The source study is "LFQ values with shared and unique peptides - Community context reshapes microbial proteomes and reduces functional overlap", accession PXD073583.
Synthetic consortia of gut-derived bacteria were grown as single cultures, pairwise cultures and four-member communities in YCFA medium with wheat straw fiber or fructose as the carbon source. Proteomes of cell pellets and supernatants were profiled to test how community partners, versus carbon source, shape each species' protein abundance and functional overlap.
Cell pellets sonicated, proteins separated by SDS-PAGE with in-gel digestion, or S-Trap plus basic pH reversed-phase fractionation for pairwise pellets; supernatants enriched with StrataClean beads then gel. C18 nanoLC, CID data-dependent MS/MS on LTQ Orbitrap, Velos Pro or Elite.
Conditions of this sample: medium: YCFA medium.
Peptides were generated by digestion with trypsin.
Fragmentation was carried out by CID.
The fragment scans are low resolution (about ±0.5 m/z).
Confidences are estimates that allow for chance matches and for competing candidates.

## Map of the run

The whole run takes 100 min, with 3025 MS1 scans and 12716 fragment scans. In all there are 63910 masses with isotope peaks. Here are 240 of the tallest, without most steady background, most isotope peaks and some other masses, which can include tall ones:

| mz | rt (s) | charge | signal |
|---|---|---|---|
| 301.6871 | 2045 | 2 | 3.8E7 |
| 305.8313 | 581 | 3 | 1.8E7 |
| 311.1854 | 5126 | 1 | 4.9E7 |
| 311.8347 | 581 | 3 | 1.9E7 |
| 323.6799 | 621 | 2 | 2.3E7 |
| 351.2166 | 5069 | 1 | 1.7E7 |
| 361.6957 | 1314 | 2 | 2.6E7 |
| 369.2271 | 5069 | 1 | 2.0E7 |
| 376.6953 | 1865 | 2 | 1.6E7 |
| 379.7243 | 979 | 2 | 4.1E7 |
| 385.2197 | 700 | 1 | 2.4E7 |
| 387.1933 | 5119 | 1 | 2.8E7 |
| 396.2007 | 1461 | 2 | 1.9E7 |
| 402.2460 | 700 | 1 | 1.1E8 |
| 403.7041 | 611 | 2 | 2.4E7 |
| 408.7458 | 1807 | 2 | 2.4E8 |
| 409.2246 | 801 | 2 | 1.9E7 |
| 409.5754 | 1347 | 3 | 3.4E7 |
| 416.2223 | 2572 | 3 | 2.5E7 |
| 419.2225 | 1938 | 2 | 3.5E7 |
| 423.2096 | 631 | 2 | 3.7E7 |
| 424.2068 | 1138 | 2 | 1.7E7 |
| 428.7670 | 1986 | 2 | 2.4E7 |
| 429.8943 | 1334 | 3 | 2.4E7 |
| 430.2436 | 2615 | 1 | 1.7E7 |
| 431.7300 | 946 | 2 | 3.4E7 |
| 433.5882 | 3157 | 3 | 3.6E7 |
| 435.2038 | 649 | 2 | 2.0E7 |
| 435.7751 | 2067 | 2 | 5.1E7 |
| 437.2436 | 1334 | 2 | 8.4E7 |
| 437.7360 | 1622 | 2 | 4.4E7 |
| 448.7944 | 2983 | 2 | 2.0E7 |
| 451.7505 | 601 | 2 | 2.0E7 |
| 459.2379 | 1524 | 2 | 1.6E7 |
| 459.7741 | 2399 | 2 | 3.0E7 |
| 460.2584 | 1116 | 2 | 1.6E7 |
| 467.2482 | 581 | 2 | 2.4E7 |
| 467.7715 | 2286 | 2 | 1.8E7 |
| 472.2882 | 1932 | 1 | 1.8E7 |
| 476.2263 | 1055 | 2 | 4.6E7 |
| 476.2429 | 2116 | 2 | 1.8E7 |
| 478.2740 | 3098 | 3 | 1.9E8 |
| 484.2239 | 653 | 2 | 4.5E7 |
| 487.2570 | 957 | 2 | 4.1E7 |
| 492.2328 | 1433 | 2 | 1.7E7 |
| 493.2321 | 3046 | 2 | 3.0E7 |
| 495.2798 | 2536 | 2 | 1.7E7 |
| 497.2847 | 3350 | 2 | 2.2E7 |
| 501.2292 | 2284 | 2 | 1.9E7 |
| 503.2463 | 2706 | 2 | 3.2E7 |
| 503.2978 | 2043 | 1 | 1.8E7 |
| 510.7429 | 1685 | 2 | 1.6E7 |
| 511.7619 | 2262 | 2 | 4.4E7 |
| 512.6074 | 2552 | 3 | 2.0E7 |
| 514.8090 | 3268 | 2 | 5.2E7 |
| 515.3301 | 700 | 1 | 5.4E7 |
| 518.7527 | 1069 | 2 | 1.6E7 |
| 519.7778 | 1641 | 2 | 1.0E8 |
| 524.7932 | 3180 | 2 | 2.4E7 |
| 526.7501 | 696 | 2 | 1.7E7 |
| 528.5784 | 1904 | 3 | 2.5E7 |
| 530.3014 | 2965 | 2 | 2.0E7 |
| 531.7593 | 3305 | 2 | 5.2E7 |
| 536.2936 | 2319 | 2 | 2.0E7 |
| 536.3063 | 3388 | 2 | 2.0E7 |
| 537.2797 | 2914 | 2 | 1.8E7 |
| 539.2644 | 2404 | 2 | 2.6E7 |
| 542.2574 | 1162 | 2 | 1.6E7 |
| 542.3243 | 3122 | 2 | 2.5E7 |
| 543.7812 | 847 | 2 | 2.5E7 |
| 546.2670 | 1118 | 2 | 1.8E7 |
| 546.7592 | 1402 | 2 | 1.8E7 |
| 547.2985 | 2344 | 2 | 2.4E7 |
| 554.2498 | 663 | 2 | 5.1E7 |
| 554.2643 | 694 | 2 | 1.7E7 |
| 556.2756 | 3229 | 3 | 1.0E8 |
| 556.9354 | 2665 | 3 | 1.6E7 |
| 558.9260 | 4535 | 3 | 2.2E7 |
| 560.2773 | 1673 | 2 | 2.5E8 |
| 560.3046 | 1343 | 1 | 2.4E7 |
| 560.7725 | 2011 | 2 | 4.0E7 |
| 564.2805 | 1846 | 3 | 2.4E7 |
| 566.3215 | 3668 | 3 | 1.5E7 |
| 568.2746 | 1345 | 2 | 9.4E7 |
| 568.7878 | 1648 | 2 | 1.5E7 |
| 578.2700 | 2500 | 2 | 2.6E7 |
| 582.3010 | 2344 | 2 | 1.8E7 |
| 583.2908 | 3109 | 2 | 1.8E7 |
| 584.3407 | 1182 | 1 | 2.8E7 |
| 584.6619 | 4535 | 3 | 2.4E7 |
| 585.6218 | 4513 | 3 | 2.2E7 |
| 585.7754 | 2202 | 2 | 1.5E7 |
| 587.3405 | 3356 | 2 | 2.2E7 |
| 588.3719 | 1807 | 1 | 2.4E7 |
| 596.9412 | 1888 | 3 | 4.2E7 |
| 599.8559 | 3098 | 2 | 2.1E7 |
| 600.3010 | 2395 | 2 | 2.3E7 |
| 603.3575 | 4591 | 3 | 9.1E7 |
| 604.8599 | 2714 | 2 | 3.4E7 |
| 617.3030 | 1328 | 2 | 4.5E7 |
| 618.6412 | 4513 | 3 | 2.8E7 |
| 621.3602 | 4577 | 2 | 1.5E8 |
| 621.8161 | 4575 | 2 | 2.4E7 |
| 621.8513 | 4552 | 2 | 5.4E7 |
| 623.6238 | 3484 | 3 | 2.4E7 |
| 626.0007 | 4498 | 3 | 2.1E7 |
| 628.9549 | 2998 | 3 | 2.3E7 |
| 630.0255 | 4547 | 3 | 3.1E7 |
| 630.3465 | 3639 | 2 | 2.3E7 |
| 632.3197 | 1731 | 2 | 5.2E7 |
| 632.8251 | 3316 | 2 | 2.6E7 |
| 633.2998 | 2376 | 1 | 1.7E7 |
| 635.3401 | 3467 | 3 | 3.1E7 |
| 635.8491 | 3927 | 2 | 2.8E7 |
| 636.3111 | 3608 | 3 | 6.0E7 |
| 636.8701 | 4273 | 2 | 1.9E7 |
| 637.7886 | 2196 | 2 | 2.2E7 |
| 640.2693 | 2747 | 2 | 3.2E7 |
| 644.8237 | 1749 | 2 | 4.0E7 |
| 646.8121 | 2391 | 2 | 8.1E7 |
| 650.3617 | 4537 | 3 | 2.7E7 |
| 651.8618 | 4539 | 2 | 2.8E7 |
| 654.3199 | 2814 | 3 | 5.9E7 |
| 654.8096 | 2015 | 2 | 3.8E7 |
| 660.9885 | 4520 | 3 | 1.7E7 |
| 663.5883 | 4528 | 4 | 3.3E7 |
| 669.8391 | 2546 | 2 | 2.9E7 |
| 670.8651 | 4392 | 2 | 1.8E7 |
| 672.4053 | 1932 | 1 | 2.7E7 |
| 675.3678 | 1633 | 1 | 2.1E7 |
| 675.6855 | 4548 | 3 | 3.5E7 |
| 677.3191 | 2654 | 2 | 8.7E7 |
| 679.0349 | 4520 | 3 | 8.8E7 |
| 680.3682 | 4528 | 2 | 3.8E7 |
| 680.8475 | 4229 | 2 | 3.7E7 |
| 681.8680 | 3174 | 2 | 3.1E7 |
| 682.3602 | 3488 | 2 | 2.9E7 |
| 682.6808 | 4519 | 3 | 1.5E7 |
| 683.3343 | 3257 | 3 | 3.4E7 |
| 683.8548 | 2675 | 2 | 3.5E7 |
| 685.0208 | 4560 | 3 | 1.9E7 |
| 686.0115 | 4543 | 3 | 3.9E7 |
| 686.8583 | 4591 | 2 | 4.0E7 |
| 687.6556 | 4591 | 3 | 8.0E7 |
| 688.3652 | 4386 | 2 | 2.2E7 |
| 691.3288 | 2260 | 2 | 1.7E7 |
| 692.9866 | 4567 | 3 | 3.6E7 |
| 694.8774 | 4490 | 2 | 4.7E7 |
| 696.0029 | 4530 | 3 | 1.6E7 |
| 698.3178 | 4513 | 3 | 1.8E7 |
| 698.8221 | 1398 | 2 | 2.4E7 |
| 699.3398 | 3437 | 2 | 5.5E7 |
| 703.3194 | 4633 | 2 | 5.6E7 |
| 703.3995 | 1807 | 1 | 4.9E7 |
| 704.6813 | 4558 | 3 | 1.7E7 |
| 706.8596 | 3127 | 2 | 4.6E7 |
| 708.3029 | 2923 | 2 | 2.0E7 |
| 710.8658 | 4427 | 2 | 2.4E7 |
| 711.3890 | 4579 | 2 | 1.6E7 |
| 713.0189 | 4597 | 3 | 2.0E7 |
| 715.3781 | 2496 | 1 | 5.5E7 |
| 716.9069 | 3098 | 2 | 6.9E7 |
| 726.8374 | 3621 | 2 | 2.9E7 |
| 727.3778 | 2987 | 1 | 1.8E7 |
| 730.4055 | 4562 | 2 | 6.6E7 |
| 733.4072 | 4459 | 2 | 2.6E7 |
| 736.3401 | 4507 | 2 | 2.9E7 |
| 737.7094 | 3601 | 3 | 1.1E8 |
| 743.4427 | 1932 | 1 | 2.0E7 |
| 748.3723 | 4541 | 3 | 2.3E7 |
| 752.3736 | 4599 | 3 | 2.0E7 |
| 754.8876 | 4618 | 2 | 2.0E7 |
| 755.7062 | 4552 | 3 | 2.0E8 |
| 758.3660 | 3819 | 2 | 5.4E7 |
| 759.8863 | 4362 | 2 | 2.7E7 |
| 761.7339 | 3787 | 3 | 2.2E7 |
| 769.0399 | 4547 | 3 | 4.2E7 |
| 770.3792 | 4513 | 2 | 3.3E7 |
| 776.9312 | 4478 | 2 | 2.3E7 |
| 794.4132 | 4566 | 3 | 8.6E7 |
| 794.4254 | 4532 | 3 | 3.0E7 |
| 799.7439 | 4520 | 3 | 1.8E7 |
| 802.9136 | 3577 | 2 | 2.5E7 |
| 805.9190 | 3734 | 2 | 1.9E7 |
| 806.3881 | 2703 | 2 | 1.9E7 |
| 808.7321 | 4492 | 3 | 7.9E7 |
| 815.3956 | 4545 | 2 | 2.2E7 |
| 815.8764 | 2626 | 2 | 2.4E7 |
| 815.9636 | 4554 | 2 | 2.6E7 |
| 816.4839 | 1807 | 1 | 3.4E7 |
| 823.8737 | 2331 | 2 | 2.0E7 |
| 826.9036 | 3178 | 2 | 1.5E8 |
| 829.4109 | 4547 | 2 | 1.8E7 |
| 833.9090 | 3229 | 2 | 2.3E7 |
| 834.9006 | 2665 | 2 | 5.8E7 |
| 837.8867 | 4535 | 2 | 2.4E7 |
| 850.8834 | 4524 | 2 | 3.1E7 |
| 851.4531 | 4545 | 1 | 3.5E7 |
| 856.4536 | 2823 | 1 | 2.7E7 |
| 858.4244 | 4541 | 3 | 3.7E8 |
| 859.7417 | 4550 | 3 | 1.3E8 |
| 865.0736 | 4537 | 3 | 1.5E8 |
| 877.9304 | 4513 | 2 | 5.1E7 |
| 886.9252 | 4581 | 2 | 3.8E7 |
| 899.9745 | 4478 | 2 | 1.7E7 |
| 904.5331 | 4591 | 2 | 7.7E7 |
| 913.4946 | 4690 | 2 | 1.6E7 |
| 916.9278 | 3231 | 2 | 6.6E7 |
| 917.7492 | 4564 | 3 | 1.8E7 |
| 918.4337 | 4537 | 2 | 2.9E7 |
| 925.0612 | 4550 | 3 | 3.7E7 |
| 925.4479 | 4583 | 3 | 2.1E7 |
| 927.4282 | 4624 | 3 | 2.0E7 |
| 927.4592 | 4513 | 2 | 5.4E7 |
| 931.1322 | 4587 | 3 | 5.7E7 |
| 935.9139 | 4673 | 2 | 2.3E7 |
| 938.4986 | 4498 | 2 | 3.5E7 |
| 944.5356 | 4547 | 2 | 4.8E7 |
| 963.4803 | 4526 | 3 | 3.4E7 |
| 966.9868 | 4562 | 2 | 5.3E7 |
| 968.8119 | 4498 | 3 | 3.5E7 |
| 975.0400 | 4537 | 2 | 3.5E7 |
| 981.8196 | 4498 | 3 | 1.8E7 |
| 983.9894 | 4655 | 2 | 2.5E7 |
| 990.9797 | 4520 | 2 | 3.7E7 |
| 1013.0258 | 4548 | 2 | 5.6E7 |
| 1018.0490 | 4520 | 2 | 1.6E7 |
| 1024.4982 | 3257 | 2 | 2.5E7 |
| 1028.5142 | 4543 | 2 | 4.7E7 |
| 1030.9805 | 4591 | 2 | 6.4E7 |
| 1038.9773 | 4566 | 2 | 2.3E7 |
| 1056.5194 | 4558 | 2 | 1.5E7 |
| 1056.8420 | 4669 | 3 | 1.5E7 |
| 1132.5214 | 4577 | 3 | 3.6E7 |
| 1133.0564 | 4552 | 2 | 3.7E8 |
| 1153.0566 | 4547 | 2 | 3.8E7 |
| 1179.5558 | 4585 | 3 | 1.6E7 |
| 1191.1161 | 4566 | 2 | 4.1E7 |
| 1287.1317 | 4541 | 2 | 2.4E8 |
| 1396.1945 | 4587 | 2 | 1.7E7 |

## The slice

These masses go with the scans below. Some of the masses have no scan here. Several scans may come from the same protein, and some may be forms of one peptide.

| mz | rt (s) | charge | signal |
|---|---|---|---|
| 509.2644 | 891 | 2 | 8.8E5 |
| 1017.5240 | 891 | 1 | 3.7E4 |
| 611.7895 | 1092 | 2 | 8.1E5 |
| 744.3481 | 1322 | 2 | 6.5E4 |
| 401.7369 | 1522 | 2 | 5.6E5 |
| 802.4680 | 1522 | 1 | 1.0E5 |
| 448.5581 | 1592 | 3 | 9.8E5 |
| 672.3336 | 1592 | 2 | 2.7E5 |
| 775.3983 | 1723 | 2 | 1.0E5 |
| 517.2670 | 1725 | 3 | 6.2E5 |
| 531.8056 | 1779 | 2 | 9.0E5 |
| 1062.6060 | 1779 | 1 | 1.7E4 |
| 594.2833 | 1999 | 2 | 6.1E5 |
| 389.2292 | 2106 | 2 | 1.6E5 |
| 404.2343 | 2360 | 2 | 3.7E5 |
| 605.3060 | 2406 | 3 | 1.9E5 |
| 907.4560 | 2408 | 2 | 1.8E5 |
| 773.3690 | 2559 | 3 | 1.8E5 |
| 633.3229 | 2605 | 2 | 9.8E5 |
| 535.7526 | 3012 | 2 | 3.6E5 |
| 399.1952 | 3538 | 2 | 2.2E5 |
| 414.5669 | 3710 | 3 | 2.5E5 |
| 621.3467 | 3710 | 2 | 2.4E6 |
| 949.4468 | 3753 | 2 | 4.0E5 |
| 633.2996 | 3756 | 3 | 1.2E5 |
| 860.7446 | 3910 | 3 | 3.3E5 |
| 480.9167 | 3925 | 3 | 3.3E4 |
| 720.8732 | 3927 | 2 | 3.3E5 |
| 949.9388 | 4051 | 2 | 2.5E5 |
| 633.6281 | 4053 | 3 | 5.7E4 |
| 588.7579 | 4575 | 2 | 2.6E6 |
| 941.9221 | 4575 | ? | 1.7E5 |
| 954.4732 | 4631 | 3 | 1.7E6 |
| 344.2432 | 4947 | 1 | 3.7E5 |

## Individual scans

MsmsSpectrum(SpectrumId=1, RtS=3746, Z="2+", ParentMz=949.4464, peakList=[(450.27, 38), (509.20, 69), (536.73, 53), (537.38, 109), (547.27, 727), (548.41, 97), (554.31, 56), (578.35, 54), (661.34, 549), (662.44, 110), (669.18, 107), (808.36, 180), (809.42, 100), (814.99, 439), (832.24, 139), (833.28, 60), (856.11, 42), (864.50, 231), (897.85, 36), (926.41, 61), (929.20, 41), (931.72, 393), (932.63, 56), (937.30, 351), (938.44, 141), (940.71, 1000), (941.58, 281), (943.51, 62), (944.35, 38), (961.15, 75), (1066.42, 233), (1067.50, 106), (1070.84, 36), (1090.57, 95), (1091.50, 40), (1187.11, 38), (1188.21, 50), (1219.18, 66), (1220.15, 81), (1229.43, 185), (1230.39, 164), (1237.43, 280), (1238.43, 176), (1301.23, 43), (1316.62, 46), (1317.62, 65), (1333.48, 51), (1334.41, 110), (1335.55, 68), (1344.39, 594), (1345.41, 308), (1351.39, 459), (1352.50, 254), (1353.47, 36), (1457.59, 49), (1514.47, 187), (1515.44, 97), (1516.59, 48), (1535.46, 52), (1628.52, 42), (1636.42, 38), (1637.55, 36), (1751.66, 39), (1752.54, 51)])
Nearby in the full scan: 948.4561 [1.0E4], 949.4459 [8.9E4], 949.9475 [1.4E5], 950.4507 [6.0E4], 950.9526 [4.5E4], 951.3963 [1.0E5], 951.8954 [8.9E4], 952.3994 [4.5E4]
Best hit: GIVNGIDYEEFNPSTDK
Confidence in the match: 0.99
Competing matches: none found
Source protein: Glycogen synthase (glgA, A0A1M5X2V7, Butyrivibrio fibrisolvens)
Fragment annotation: y4 (450.27) | y5 (547.27) | y6 (661.34) | y7 (808.36) | y8 (937.30) | y9 (1066.42) | y10 (1229.43) | y11 (1344.39) | y12 (1457.59) | y13 (1514.47) | y14 (1628.52) | y14^2 (814.99) | y15^2 (864.50) | b6 (554.31) | b7 (669.18) | b8 (832.24) | b9 (961.15) | b10 (1090.57) | b11 (1237.43) | b12 (1351.39) | b14 (1535.46) | b16 (1751.66) | b6-NH3 (537.38) | b9-H2O (943.51) | b12-H2O (1333.48) | b12-NH3 (1334.41) | prec-H2O^2 (940.71) | y5 isotope (548.41) | y6 isotope (662.44) | y7 isotope (809.42) | b8 isotope (833.28) | y8 isotope (938.44) | y9 isotope (1067.50) | b10 isotope (1091.50) | y10 isotope (1230.39) | b11 isotope (1238.43) | b12-NH3 isotope (1335.55) | y11 isotope (1345.41) | b12 isotope (1352.50) | y13 isotope (1515.44) | b16 isotope (1752.54)

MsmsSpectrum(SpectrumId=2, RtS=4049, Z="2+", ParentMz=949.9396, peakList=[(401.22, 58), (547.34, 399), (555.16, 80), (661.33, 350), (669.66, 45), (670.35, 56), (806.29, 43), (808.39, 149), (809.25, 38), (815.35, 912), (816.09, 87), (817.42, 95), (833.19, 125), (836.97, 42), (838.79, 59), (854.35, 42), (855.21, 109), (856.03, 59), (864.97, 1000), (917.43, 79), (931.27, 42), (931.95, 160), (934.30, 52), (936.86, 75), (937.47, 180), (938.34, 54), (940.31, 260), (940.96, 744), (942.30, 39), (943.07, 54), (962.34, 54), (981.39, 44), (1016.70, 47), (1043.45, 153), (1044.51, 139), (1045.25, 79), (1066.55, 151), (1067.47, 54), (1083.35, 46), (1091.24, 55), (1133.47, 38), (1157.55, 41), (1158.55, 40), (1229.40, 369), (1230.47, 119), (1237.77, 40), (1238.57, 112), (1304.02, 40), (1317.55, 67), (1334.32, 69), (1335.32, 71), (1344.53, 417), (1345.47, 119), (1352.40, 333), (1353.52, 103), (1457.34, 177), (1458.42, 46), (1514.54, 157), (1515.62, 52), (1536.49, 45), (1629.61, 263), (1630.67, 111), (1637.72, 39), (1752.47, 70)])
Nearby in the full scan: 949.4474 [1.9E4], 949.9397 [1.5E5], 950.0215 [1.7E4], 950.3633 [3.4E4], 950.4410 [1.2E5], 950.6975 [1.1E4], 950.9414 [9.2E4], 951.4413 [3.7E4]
Compared with scan 1, the neutral mass is about 0.99 Da heavier. Shared peaks include that scan's y7, y8, y9, y10, y11, y12, y13 and y15^2.
Best hit: GIVN[+0.9840]GIDYEEFNPSTDK
Confidence in the match: 0.95
Competing matches: none found
Source protein: Glycogen synthase (glgA, A0A1M5X2V7, Butyrivibrio fibrisolvens)
Fragment annotation: y5 (547.34) | y6 (661.33) | y7 (808.39) | y8 (937.47) | y9 (1066.55) | y10 (1229.40) | y11 (1344.53) | y12 (1457.34) | y13 (1514.54) | y14 (1629.61) | y15^2 (864.97) | b6 (555.16) | b7 (670.35) | b8 (833.19) | b9 (962.34) | b11 (1238.57) | b12 (1352.40) | b14 (1536.49) | b15 (1637.72) | y14^2 or b8-H2O (815.35) | prec-H2O^2 (940.96) | y7 isotope (809.25) | y8 isotope (938.34) | y9 isotope (1067.47) | y10 isotope (1230.47) | y11 isotope (1345.47) | b12 isotope (1353.52) | y12 isotope (1458.42) | y13 isotope (1515.62) | y14 isotope (1630.67)

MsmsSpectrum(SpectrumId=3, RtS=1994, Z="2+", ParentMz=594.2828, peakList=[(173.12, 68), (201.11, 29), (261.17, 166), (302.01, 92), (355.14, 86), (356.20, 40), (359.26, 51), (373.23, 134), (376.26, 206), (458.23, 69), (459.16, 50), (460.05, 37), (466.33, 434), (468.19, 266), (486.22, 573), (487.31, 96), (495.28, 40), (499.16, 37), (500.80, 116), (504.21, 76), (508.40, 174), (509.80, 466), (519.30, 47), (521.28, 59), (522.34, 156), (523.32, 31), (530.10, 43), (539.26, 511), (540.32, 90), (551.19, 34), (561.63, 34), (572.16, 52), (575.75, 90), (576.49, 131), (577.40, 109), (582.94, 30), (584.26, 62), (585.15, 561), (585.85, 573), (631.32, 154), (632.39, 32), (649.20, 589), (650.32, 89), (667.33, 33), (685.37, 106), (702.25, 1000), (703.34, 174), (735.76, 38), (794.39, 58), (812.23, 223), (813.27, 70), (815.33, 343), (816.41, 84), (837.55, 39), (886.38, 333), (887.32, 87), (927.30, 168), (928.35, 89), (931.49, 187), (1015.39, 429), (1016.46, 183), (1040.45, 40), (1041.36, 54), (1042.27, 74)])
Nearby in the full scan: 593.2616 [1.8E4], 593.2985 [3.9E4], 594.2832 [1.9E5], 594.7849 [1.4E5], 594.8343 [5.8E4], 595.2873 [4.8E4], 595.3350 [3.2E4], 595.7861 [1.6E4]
Best hit: TAEALYYDNK
Confidence in the match: 0.99
Competing matches: none found
Source protein: Glycogen synthase (glgA, A0A1M5X2V7, Butyrivibrio fibrisolvens)
Fragment annotation: y2 (261.17) | y3 (376.26) | y4 (539.26) | y5 (702.25) | y6 (815.33) | y7 (886.38) | y8 (1015.39) | y8^2 (508.40) | b2 (173.12) | b3 (302.01) | b4 (373.23) | b5 (486.22) | b6 (649.20) | b7 (812.23) | b8 (927.30) | b9 (1041.36) | y4-H2O (521.28) | b4-H2O (355.14) | b5-H2O (468.19) | b6-H2O (631.32) | b7-H2O (794.39) | a5 (458.23) | prec-H2O^2 (585.15) | b5 isotope (487.31) | y4 isotope (540.32) | b6-H2O isotope (632.39) | b6 isotope (650.32) | y5 isotope (703.34) | b7 isotope (813.27) | y6 isotope (816.41) | y7 isotope (887.32) | b8 isotope (928.35) | y8 isotope (1016.46)

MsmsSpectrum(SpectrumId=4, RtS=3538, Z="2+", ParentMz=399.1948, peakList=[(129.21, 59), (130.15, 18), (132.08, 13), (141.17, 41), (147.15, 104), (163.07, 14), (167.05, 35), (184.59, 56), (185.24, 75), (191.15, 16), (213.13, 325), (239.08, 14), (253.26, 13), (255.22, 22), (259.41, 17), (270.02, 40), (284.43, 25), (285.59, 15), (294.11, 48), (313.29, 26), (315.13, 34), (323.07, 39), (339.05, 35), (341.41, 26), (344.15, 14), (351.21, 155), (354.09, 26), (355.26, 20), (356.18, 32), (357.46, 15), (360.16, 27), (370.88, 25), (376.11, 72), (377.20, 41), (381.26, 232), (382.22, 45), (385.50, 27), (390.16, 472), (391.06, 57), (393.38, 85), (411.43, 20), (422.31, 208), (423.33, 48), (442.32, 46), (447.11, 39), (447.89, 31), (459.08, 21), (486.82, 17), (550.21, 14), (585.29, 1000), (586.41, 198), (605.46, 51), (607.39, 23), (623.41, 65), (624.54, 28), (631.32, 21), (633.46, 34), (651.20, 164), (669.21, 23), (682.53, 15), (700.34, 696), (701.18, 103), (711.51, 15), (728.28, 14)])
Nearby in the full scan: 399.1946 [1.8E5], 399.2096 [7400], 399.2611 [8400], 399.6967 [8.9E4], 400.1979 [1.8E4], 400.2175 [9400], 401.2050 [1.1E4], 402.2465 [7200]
Best hit: unassigned

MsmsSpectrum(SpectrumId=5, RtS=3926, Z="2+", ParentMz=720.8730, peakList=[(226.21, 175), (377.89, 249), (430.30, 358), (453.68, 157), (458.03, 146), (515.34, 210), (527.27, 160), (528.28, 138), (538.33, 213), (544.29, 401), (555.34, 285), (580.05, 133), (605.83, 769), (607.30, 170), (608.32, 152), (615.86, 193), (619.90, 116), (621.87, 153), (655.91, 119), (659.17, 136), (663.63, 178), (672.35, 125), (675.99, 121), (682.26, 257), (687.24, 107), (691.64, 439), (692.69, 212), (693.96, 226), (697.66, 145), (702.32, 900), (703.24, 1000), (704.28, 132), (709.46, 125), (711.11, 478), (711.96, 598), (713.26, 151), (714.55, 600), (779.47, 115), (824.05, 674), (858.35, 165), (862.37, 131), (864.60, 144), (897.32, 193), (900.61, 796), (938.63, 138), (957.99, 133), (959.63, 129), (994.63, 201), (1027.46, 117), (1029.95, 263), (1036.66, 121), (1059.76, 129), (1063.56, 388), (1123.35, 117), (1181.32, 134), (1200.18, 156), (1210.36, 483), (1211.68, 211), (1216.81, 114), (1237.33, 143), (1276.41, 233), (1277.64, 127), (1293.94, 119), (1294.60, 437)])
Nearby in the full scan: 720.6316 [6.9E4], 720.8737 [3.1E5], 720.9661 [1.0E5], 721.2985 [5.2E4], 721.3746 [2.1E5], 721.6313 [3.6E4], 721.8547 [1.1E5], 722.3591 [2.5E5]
Best hit: TEFYGEGLNGLLK
Confidence in the match: 0.99
Competing matches: none found
Source protein: Glycogen synthase (glgA, A0A1M5X2V7, Butyrivibrio fibrisolvens)
Fragment annotation: y4 (430.30) | y5 (544.29) | y7 (714.55) | y9 (900.61) | y10 (1063.56) | y11 (1210.36) | y11^2 (605.83) | b8 (897.32) | b12 (1294.60) | y5-NH3 (527.27) | prec-H2O^2 (711.96)

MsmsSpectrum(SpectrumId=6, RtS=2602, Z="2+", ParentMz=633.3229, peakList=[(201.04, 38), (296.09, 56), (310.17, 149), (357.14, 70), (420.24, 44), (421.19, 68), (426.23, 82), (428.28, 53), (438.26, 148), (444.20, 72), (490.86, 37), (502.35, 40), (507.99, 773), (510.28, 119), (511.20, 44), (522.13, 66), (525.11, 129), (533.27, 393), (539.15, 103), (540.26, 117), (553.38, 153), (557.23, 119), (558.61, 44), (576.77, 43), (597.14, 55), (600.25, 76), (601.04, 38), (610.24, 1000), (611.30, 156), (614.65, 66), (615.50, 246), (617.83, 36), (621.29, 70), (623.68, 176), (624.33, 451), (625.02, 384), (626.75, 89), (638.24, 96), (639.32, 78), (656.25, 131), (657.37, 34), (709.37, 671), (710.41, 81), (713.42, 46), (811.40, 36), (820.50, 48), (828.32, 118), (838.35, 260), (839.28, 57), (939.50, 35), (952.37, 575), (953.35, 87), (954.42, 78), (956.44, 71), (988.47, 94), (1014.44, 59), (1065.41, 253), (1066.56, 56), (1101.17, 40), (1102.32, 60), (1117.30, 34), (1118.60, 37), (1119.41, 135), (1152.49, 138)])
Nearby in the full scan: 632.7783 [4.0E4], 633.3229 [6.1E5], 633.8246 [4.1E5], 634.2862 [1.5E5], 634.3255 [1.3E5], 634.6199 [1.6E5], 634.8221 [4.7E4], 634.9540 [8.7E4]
Best hit: ISINEVGDQYK
Confidence in the match: 0.99
Competing matches: none found
Source protein: Uncharacterized protein (SAMN02745229_02550, A0A1M5ZPY3, Butyrivibrio fibrisolvens)
Fragment annotation: y2 (310.17) | y3 (438.26) | y4 (553.38) | y5 (610.24) | y6 (709.37) | y7 (838.35) | y8 (952.37) | y9 (1065.41) | y9^2 (533.27) | y10 (1152.49) | y10^2 (576.77) | b2 (201.04) | b4 (428.28) | b5 (557.23) | b6 (656.25) | b7 (713.42) | b8 (828.32) | b9 (956.44) | b10 (1119.41) | y3-NH3 (421.19) | b3-H2O (296.09) | b5-H2O (539.15) | b5-NH3 (540.26) | b6-H2O (638.24) | b8-NH3 (811.40) | b9-NH3 (939.50) | prec-H2O^2 (624.33) | y5 isotope (611.30) | b6 isotope (657.37) | y6 isotope (710.41) | y7 isotope (839.28) | y8 isotope (953.35) | y9 isotope (1066.56)

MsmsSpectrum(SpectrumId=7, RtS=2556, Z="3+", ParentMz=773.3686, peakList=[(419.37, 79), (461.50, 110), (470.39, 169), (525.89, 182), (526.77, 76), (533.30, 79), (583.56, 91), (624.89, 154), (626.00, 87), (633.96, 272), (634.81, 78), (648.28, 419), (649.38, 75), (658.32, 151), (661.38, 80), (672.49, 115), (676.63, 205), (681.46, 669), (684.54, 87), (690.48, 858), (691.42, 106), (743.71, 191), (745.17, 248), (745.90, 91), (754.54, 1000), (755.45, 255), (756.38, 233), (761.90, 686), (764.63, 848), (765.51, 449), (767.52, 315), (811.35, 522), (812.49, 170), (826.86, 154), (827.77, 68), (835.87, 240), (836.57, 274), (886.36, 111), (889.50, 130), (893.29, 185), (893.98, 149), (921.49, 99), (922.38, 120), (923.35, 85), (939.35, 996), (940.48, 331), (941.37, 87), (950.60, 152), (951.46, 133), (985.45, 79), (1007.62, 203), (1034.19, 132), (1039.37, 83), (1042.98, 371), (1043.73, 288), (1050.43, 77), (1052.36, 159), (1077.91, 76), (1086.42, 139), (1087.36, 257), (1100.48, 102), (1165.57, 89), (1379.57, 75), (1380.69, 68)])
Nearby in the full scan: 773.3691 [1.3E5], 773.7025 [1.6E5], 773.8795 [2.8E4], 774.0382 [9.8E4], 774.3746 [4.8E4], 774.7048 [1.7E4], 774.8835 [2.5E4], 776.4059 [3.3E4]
Best hit: LQAEHTN[+0.9840]GVVDTIQYDNNASK
Confidence in the match: 0.75
Competing matches: LQ[+0.9840]AEHTNGVVDTIQYDNNASK (prob. 0.05); another sequence or form (prob. 0.20)
Same sequence; the site is what is uncertain.
Source protein: Uncharacterized protein (SAMN02745229_02550, A0A1M5ZPY3, Butyrivibrio fibrisolvens)
Fragment annotation (top candidate): y4 (419.37) | y5 (533.30) | y6 (648.28) | y7 (811.35) | y8 (939.35) | y8^2 (470.39) | y9 (1052.36) | y12^2 (684.54) | y19^2 (1039.37) | b10 (1050.43) | b10^2 (525.89) | b11 (1165.57) | b11^2 (583.56) | b12^2 (633.96) | b13 (1379.57) | b13^2 (690.48) | b14^2 (754.54) | b15^2 (835.87) | b16^2 (893.29) | b17^2 (950.60) | b18^2 (1007.62) | b19^2 (1042.98) | b20^2 (1086.42) | y8-H2O (921.49) | y8-NH3 (922.38) | b12-H2O^2 (624.89) | b13-H2O^2 (681.46) | b15-H2O^2 (826.86) | b19-H2O^2 (1034.19) | prec-H2O^3 (767.52) | y6 isotope (649.38) | y7 isotope (812.49) | y8-NH3 isotope (923.35) | y8 isotope (940.48) | b13 isotope (1380.69)

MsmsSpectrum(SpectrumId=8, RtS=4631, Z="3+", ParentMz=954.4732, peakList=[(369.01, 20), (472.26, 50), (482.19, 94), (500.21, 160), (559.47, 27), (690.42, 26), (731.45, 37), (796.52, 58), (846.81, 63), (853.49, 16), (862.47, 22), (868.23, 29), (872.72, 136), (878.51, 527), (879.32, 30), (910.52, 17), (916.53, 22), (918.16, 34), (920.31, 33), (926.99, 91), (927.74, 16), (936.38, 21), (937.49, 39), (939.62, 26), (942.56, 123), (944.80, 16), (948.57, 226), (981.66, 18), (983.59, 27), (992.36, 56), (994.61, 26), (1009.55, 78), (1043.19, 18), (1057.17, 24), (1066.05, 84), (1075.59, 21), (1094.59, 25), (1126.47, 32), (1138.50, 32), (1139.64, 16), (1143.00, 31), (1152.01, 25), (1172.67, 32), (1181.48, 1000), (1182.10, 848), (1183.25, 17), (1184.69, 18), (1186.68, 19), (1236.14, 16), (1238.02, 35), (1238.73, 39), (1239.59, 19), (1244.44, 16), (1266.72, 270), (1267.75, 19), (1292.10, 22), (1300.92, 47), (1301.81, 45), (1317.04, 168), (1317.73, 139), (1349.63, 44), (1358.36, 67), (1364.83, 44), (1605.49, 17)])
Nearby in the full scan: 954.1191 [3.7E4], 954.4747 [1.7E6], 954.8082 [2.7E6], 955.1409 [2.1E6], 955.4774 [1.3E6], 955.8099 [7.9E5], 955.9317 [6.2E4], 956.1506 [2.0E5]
Best hit: DLTGLPDYFFTPDKLEMFGDADLLK
Confidence in the match: 0.99
Competing matches: none found
Source protein: Glycogen synthase (glgA, A0A1M5X2V7, Butyrivibrio fibrisolvens)
Fragment annotation: y5 (559.47) | y7 (731.45) | y8 (878.51) | y9 (1009.55) | y10 (1138.50) | y12^2 (690.42) | y14^2 (796.52) | y18^2 (1075.59) | y20^2 (1181.48) | y21^2 (1238.02) | y22^2 (1266.72) | y23^2 (1317.04) | b5 (500.21) | b15^2 (862.47) | b16^2 (926.99) | b18^2 (1066.05) | b19^2 (1094.59) | b20^2 (1152.01) | b24^2 (1358.36) | y20-H2O^2 (1172.67) | y23-H2O^3 (872.72) | y24-H2O^2 (1364.83) | b5-H2O (482.19) | b16-H2O^2 (918.16) | b17-H2O^2 (983.59) | b18-H2O^2 (1057.17) | a5 (472.26) | prec-H2O^3 (948.57) | y8 isotope (879.32) | y10 isotope (1139.64)

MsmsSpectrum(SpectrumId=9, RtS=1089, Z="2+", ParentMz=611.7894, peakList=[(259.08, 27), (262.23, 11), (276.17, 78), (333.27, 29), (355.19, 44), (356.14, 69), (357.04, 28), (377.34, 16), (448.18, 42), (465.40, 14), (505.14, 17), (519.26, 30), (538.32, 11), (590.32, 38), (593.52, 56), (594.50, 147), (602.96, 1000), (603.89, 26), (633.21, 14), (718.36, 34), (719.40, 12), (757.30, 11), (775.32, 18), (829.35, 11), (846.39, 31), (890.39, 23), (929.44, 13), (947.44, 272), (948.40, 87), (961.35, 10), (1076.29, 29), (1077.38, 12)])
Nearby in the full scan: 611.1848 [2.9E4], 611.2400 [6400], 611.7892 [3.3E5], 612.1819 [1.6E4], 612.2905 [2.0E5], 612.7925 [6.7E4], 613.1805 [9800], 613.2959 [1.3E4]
Best hit: FQTQQAADADK
Confidence in the match: 0.99
Competing matches: none found
Source protein: Flotillin (SAMN02745229_00320, A0A1M5QHN4, Butyrivibrio fibrisolvens)
Fragment annotation: y2 (262.23) | y3 (333.27) | y4 (448.18) | y5 (519.26) | y6 (590.32) | y7 (718.36) | y8 (846.39) | y9 (947.44) | b2 (276.17) | b8 (890.39) | y9-H2O (929.44) | b2-NH3 (259.08) | prec-H2O^2 (602.96) | y7 isotope (719.40) | y9 isotope (948.40)

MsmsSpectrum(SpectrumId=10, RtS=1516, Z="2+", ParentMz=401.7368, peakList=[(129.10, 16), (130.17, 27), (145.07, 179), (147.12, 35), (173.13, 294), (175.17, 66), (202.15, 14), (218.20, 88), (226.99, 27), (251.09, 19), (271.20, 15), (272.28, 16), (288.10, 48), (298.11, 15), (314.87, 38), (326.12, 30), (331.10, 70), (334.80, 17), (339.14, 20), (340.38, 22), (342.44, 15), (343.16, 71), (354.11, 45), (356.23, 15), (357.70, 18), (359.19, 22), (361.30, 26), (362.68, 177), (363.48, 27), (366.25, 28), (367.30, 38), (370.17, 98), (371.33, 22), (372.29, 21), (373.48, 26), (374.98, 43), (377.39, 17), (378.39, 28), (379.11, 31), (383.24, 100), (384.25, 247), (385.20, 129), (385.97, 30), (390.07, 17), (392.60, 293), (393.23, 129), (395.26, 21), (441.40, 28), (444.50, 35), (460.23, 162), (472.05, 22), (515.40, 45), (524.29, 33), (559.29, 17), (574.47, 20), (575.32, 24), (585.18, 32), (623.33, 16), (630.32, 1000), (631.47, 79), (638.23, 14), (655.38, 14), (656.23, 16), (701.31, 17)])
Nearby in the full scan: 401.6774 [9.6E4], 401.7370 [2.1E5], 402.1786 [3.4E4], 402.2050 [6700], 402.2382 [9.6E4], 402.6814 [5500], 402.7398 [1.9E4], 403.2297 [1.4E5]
Best hit: TADALIAK
Confidence in the match: 0.99
Competing matches: none found
Source protein: Flotillin (SAMN02745229_00320, A0A1M5QHN4, Butyrivibrio fibrisolvens)
Fragment annotation: y1 (147.12) | y2 (218.20) | y5 (515.40) | y6 (630.32) | b2 (173.13) | b3 (288.10) | b4 (359.19) | y1-NH3 (130.17) | a2 (145.07) | prec-H2O^2 (392.60) | y6 isotope (631.47)

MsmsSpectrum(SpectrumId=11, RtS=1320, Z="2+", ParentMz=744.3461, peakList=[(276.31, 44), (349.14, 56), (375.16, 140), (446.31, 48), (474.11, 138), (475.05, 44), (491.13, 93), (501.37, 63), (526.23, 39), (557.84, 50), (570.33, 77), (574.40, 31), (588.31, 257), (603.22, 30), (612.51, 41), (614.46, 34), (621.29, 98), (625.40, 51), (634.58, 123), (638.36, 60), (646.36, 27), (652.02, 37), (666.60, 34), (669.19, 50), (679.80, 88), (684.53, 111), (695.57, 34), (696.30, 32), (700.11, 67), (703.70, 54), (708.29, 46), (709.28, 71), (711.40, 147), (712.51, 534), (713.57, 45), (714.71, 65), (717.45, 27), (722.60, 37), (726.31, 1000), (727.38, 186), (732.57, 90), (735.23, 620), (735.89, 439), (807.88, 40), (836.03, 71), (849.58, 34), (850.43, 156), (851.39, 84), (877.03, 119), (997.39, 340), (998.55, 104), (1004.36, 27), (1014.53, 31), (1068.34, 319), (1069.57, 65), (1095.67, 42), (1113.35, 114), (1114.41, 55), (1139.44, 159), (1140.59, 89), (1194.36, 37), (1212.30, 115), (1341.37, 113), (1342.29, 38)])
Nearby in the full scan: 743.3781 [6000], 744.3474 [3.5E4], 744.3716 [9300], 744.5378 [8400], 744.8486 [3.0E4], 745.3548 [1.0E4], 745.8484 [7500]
Best hit: YGQAAM[+15.9949]TQM[+15.9949]VVEK
Confidence in the match: 0.99
Competing matches: none found
Source protein: Flotillin (SAMN02745229_00320, A0A1M5QHN4, Butyrivibrio fibrisolvens)
Fragment annotation: y3 (375.16) | y5 (621.29) | y7 (850.43) | y8 (997.39) | y9 (1068.34) | y10 (1139.44) | y10^2 (570.33) | y11^2 (634.58) | b3 (349.14) | b5 (491.13) | b6 (638.36) | b10 (1113.35) | b11 (1212.30) | b12 (1341.37) | y5-H2O (603.22) | b11-H2O (1194.36) | y4 or b5-NH3 (474.11) | prec-H2O^2 (735.23) | y7 isotope (851.39) | y8 isotope (998.55) | b10 isotope (1114.41) | y10 isotope (1140.59) | b12 isotope (1342.29)

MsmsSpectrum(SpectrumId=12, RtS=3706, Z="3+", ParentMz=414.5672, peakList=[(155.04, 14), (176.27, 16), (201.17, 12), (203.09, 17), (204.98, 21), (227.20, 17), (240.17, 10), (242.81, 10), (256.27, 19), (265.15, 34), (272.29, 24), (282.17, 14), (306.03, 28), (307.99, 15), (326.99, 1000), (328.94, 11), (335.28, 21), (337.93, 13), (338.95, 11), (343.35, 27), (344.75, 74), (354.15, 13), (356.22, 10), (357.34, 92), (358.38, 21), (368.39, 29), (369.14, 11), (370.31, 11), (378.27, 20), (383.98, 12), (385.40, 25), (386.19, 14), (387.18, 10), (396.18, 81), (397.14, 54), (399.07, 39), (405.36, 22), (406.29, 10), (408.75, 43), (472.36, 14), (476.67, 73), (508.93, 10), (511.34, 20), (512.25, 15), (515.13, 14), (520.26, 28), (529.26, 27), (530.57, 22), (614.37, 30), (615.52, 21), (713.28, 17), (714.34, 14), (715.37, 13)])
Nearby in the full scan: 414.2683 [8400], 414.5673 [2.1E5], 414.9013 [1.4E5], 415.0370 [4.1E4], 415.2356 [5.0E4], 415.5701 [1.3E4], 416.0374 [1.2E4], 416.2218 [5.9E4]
Best hit: TGGLADVVGSLPR
Confidence in the match: 0.90
Competing matches: none found
Source protein: Glycogen synthase (glgA, A0A1M5X2V7, Butyrivibrio fibrisolvens)
Fragment annotation: y2 (272.29) | y3 (385.40) | y5 (529.26) | b7 (614.37) | b8^2 (357.34) | y3-NH3 (368.39) | y5-H2O (511.34)

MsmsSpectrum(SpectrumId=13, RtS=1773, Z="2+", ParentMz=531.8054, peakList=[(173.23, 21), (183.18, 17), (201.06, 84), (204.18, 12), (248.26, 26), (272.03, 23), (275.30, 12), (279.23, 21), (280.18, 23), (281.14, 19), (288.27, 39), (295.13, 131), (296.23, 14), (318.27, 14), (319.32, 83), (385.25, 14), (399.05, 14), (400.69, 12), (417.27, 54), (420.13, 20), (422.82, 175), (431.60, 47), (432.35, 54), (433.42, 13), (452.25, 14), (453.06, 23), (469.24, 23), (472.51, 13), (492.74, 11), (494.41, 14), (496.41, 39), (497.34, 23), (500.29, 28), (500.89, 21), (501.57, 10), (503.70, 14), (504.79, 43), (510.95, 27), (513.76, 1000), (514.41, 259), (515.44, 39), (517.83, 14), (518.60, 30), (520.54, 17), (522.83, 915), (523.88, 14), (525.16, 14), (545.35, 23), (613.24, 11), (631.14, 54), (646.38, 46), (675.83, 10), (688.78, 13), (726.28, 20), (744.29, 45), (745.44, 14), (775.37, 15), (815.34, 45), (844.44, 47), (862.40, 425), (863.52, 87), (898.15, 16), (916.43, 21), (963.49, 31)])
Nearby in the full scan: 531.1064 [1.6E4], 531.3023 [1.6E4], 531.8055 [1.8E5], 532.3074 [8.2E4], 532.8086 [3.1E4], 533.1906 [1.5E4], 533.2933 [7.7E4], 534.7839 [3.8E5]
Best hit: VTSETIIATK
Confidence in the match: 0.99
Competing matches: none found
Source protein: Flotillin (SAMN02745229_00320, A0A1M5QHN4, Butyrivibrio fibrisolvens)
Fragment annotation: y2 (248.26) | y3 (319.32) | y4 (432.35) | y5 (545.35) | y6 (646.38) | y8 (862.40) | y9 (963.49) | b2 (201.06) | b3 (288.27) | b4 (417.27) | b6 (631.14) | b7 (744.29) | b8 (815.34) | b9 (916.43) | y8-H2O (844.44) | y8-H2O^2 (422.82) | b5-H2O (500.29) | a2 (173.23) | prec-H2O^2 (522.83) | y4 isotope (433.42) | b7 isotope (745.44) | y8 isotope (863.52)

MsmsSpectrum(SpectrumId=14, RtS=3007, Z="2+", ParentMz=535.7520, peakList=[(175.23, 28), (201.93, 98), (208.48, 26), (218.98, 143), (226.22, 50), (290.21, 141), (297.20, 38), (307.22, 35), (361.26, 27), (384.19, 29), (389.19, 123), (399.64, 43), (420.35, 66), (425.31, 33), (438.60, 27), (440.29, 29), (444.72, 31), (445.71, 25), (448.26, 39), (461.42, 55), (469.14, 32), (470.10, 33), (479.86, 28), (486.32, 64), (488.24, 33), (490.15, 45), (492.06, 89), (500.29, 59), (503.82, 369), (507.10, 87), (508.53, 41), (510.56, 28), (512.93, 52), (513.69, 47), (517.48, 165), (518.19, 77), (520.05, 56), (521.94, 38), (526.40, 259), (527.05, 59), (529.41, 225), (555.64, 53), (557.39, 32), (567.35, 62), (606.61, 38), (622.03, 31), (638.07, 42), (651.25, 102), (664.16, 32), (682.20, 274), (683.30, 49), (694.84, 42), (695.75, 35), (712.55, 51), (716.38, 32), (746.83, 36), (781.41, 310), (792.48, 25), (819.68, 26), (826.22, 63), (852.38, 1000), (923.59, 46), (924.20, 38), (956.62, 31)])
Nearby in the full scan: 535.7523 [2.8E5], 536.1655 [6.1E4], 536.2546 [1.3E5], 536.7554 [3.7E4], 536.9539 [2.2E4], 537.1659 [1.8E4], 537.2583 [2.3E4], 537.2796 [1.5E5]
Best hit: AM[+15.9949]AVDFSWK
Confidence in the match: 0.99
Competing matches: none found
Source protein: Glycogen synthase (glgA, A0A1M5X2V7, Butyrivibrio fibrisolvens)
Fragment annotation: y3 (420.35) | y4 (567.35) | y5 (682.20) | y6 (781.41) | y7 (852.38) | b2 (218.98) | b3 (290.21) | b4 (389.19) | b6 (651.25) | b5-H2O (486.32) | prec-H2O^2 (526.40) | y5 isotope (683.30)

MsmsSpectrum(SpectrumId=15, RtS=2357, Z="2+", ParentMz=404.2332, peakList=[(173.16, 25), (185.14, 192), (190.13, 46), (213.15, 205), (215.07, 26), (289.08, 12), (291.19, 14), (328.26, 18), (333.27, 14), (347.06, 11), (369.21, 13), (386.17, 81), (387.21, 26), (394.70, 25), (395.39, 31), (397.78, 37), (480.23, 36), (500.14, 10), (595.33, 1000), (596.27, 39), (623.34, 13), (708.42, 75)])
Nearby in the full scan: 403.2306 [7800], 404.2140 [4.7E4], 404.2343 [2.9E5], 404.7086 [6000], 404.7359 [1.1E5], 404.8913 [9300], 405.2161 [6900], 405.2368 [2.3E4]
Best hit: VIDFVSK
Confidence in the match: 0.80
Competing matches: another sequence or form (prob. 0.20)
Source protein: Uncharacterized protein (SAMN02745229_02550, A0A1M5ZPY3, Butyrivibrio fibrisolvens), if the peptide is right
Fragment annotation: y3 (333.27) | y4 (480.23) | y5 (595.33) | y6 (708.42) | b2 (213.15) | b3 (328.26) | a2 (185.14) | prec-H2O^2 (395.39) | y5 isotope (596.27)

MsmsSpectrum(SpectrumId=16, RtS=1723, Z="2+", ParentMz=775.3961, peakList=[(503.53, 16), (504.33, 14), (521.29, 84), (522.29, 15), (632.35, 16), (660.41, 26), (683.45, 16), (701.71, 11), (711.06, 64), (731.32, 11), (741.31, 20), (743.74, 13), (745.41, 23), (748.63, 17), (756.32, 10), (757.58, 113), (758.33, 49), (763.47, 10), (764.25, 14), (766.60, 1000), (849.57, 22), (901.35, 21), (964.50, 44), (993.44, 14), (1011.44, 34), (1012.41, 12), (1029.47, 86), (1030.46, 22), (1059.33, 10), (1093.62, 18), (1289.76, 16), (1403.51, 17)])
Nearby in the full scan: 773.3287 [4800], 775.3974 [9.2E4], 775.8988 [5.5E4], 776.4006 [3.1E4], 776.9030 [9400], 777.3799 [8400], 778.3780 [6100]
Best hit: ETGGLKDTVQPYNK
Confidence in the match: 0.99
Competing matches: none found
Source protein: Glycogen synthase (glgA, A0A1M5X2V7, Butyrivibrio fibrisolvens)
Fragment annotation: y4 (521.29) | y7 (849.57) | y8 (964.50) | y12^2 (660.41) | y13^2 (711.06) | b9 (901.35) | b10 (1029.47) | b10-H2O (1011.44) | prec-H2O^2 (766.60) | y4 isotope (522.29) | b10 isotope (1030.46)

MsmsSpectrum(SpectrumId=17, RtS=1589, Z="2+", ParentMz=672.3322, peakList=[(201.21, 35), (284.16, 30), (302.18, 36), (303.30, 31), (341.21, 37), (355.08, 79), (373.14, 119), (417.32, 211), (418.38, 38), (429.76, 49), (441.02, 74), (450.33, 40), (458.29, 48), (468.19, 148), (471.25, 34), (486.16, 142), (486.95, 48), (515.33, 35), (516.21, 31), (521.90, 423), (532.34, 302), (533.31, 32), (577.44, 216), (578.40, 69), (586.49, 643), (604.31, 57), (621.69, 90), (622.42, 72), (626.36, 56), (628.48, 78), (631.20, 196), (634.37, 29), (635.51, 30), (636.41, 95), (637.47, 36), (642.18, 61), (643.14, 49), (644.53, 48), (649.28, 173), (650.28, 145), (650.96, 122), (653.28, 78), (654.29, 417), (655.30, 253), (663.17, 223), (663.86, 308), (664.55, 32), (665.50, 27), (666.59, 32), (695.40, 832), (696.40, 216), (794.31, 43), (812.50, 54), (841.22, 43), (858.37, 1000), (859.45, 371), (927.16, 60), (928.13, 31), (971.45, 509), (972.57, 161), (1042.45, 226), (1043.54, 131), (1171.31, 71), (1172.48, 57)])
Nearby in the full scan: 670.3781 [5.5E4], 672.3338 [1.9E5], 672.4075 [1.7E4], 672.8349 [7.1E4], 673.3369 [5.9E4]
Against scan 3, this peptide measures about 156.10 Da heavier. Recurring here: scan 3's b3, b4, b5, b6 and b7. Moved by the same mass: that scan's y2 to 417.32 (y3 here), y3 to 532.34 (y4 here), y4 to 695.40 (y5 here), y5 to 858.37 (y6 here), y6 to 971.45 (y7 here).
Best hit: TAEALYYDNKR
Confidence in the match: 0.99
Competing matches: none found
Source protein: Glycogen synthase (glgA, A0A1M5X2V7, Butyrivibrio fibrisolvens)
Fragment annotation: y3 (417.32) | y4 (532.34) | y5 (695.40) | y6 (858.37) | y6^2 (429.76) | y7 (971.45) | y8 (1042.45) | y8^2 (521.90) | y9^2 (586.49) | y10^2 (621.69) | b3 (302.18) | b4 (373.14) | b5 (486.16) | b6 (649.28) | b7 (812.50) | y9-H2O^2 (577.44) | b3-H2O (284.16) | b4-H2O (355.08) | b5-H2O (468.19) | b6-H2O (631.20) | b7-H2O (794.31) | a5 (458.29) | prec-H2O^2 (663.17) | y3 isotope (418.38) | y4 isotope (533.31) | y5 isotope (696.40) | y6 isotope (859.45) | y7 isotope (972.57) | y8 isotope (1043.54)

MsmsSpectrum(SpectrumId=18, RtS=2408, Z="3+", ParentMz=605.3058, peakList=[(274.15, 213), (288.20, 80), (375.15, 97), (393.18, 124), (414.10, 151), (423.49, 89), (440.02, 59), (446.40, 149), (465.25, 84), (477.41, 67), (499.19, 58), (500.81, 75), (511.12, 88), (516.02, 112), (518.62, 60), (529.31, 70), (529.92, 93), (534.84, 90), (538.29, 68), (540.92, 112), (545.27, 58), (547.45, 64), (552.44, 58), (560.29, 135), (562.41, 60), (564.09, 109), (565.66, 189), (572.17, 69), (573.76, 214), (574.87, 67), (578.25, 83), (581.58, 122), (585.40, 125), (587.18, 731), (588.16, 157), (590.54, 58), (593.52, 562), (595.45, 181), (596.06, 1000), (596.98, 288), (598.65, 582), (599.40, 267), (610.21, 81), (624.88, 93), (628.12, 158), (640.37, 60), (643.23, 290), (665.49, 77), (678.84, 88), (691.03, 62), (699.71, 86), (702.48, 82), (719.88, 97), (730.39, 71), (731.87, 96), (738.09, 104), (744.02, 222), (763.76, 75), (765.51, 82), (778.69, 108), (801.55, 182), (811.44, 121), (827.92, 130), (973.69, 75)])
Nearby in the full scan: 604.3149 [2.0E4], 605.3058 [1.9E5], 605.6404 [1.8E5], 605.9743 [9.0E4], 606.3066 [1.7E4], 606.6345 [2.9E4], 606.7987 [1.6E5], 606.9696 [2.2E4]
Best hit: EQEAAVQEQQLNASIR
Confidence in the match: 0.99
Competing matches: none found
Source protein: Flotillin (SAMN02745229_00320, A0A1M5QHN4, Butyrivibrio fibrisolvens)
Fragment annotation: y2 (288.20) | y3 (375.15) | y4 (446.40) | y5 (560.29) | y7 (801.55) | y8^2 (465.25) | y9^2 (529.92) | y10^2 (593.52) | y11^2 (643.23) | y12^2 (678.84) | b5 (529.31) | b10-H2O^2 (562.41) | b11^2 or b6 (628.12) | prec-H2O^3 (599.40)

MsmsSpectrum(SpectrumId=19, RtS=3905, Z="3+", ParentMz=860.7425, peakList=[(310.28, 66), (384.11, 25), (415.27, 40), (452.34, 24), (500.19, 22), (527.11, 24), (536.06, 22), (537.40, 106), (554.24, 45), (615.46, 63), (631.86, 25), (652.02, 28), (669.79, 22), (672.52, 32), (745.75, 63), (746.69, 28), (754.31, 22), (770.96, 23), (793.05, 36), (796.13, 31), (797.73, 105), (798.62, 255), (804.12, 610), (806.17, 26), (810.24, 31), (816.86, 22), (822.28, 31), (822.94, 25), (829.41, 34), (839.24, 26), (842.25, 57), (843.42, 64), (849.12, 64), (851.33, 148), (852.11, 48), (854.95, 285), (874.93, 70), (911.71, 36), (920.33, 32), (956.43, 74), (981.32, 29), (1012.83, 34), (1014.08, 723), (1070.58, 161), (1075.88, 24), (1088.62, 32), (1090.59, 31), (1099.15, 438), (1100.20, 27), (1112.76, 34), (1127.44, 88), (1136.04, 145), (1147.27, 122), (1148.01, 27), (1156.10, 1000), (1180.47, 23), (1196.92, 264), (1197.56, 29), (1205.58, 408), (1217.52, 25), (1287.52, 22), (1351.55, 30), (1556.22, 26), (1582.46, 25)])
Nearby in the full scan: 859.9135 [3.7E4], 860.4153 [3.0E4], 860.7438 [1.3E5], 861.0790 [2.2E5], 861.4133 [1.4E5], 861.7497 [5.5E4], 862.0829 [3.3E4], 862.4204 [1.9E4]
Relative to scan 1, this peptide measures about 682.33 Da heavier. The peaks in common include scan 1's b6, b10 and b12. Shifted by that mass, divided by the ion's charge: that scan's y14^2 to 1156.10 (y19^2 here), y15^2 to 1205.58 (y20^2 here).
Best hit: GIVNGIDYEEFNPSTDKYIDYK
Confidence in the match: 0.99
Competing matches: none found
Source protein: Glycogen synthase (glgA, A0A1M5X2V7, Butyrivibrio fibrisolvens)
Fragment annotation: y2 (310.28) | y6 (829.41) | y6^2 (415.27) | y10^2 (615.46) | y11^2 (672.52) | y14^2 (874.93) | y15^2 (956.43) | y16^2 (1014.08) | y17^2 (1070.58) | y18^2 (1099.15) | y19^2 (1156.10) | y20^2 (1205.58) | y20^3 (804.12) | b4 (384.11) | b6 (554.24) | b10 (1090.59) | b12 (1351.55) | b20^2 (1136.04) | b21^2 (1217.52) | y19-H2O^2 (1147.27) | b6-NH3 (537.40) | b20-H2O^2 or b20-NH3^2 (1127.44) | y20-H2O^2 or y20-NH3^2 (1196.92) | prec-H2O^3 (854.95)

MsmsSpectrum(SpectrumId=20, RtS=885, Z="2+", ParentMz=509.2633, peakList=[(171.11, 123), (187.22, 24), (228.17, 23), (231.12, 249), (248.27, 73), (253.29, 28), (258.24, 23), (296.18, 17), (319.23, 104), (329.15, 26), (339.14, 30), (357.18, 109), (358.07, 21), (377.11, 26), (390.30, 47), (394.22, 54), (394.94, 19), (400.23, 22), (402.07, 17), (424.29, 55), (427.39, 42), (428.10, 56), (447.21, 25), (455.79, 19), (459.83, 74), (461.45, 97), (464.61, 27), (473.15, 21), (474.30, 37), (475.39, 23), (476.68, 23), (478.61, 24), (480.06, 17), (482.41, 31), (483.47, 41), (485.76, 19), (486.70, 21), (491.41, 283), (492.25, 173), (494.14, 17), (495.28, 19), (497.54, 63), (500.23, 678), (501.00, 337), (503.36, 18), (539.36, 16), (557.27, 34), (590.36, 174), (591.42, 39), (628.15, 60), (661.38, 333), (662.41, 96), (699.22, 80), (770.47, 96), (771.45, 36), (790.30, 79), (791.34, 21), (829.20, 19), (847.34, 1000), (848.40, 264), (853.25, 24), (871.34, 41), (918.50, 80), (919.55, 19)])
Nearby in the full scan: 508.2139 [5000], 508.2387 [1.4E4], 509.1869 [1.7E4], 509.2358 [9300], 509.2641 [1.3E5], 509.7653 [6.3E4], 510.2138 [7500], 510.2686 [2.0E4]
Best hit: VAGEAEAAATK
Confidence in the match: 0.99
Competing matches: none found
Source protein: Flotillin (SAMN02745229_00320, A0A1M5QHN4, Butyrivibrio fibrisolvens)
Fragment annotation: y2 (248.27) | y3 (319.23) | y4 (390.30) | y5 (461.45) | y6 (590.36) | y7 (661.38) | y8 (790.30) | y9 (847.34) | y10 (918.50) | b2 (171.11) | b3 (228.17) | b4 (357.18) | b5 (428.10) | b6 (557.27) | b8 (699.22) | b9 (770.47) | b10 (871.34) | b4-H2O (339.14) | a4 (329.15) | a5 (400.23) | y2-NH3 or y5^2 (231.12) | prec-H2O^2 (500.23) | b4 isotope (358.07) | y6 isotope (591.42) | y7 isotope (662.41) | b9 isotope (771.45) | y8 isotope (791.34) | y9 isotope (848.40) | y10 isotope (919.55)

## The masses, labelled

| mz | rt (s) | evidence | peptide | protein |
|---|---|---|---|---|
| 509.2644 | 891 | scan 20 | VAGEAEAAATK | Flotillin (A0A1M5QHN4) |
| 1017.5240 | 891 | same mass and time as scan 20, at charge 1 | VAGEAEAAATK | Flotillin (A0A1M5QHN4) |
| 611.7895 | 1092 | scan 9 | FQTQQAADADK | Flotillin (A0A1M5QHN4) |
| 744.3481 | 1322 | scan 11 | YGQAAM[+15.9949]TQM[+15.9949]VVEK | Flotillin (A0A1M5QHN4) |
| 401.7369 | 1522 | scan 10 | TADALIAK | Flotillin (A0A1M5QHN4) |
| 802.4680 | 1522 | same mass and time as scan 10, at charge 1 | TADALIAK | Flotillin (A0A1M5QHN4) |
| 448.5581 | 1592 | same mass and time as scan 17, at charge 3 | TAEALYYDNKR | glgA |
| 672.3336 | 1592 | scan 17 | TAEALYYDNKR | glgA |
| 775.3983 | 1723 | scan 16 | ETGGLKDTVQPYNK | glgA |
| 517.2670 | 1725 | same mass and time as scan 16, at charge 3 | ETGGLKDTVQPYNK | glgA |
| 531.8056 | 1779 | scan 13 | VTSETIIATK | Flotillin (A0A1M5QHN4) |
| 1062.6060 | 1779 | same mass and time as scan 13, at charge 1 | VTSETIIATK | Flotillin (A0A1M5QHN4) |
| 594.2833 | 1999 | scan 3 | TAEALYYDNK | glgA |
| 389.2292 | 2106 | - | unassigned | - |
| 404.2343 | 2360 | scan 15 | VIDFVSK (uncertain) | Uncharacterized protein (A0A1M5ZPY3), if the peptide is right |
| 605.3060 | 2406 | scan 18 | EQEAAVQEQQLNASIR | Flotillin (A0A1M5QHN4) |
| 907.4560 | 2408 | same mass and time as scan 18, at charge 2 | EQEAAVQEQQLNASIR | Flotillin (A0A1M5QHN4) |
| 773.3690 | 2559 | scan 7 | LQAEHTN[+0.9840]GVVDTIQYDNNASK (site uncertain) | Uncharacterized protein (A0A1M5ZPY3) |
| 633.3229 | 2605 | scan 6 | ISINEVGDQYK | Uncharacterized protein (A0A1M5ZPY3) |
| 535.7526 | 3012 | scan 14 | AM[+15.9949]AVDFSWK | glgA |
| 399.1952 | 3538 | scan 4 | unassigned | - |
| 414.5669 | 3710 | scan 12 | TGGLADVVGSLPR | glgA |
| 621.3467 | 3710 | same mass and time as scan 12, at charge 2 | TGGLADVVGSLPR | glgA |
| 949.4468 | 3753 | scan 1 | GIVNGIDYEEFNPSTDK | glgA |
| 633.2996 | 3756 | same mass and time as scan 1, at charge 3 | GIVNGIDYEEFNPSTDK | glgA |
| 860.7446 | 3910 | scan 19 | GIVNGIDYEEFNPSTDKYIDYK | glgA |
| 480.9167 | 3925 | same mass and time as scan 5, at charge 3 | TEFYGEGLNGLLK | glgA |
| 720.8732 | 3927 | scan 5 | TEFYGEGLNGLLK | glgA |
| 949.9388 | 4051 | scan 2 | GIVN[+0.9840]GIDYEEFNPSTDK | glgA |
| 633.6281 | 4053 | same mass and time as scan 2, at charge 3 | GIVN[+0.9840]GIDYEEFNPSTDK | glgA |
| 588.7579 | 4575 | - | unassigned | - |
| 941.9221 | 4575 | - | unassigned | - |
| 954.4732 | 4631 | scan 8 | DLTGLPDYFFTPDKLEMFGDADLLK | glgA |
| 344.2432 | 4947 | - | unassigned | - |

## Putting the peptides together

- Scans 1, 2, 3, 5, 8, 12, 14, 16, 17 and 19: 9 peptides of Glycogen synthase (glgA, A0A1M5X2V7, Butyrivibrio fibrisolvens). These scans cover residues 17-29, 181-205, 227-239, 247-268, 402-415, 439-449 and 458-466 of its 481 residues.
- Scans 6 and 7: 2 peptides of Uncharacterized protein (SAMN02745229_02550, A0A1M5ZPY3, Butyrivibrio fibrisolvens). These scans cover residues 610-620 and 725-745 of its 843 residues. Scan 15 may belong here too.
- Scans 9, 10, 11, 13, 18 and 20: 6 peptides of Flotillin (SAMN02745229_00320, A0A1M5QHN4, Butyrivibrio fibrisolvens). These scans cover residues 225-234, 275-282, 291-306, 325-335, 358-368 and 399-411 of its 499 residues.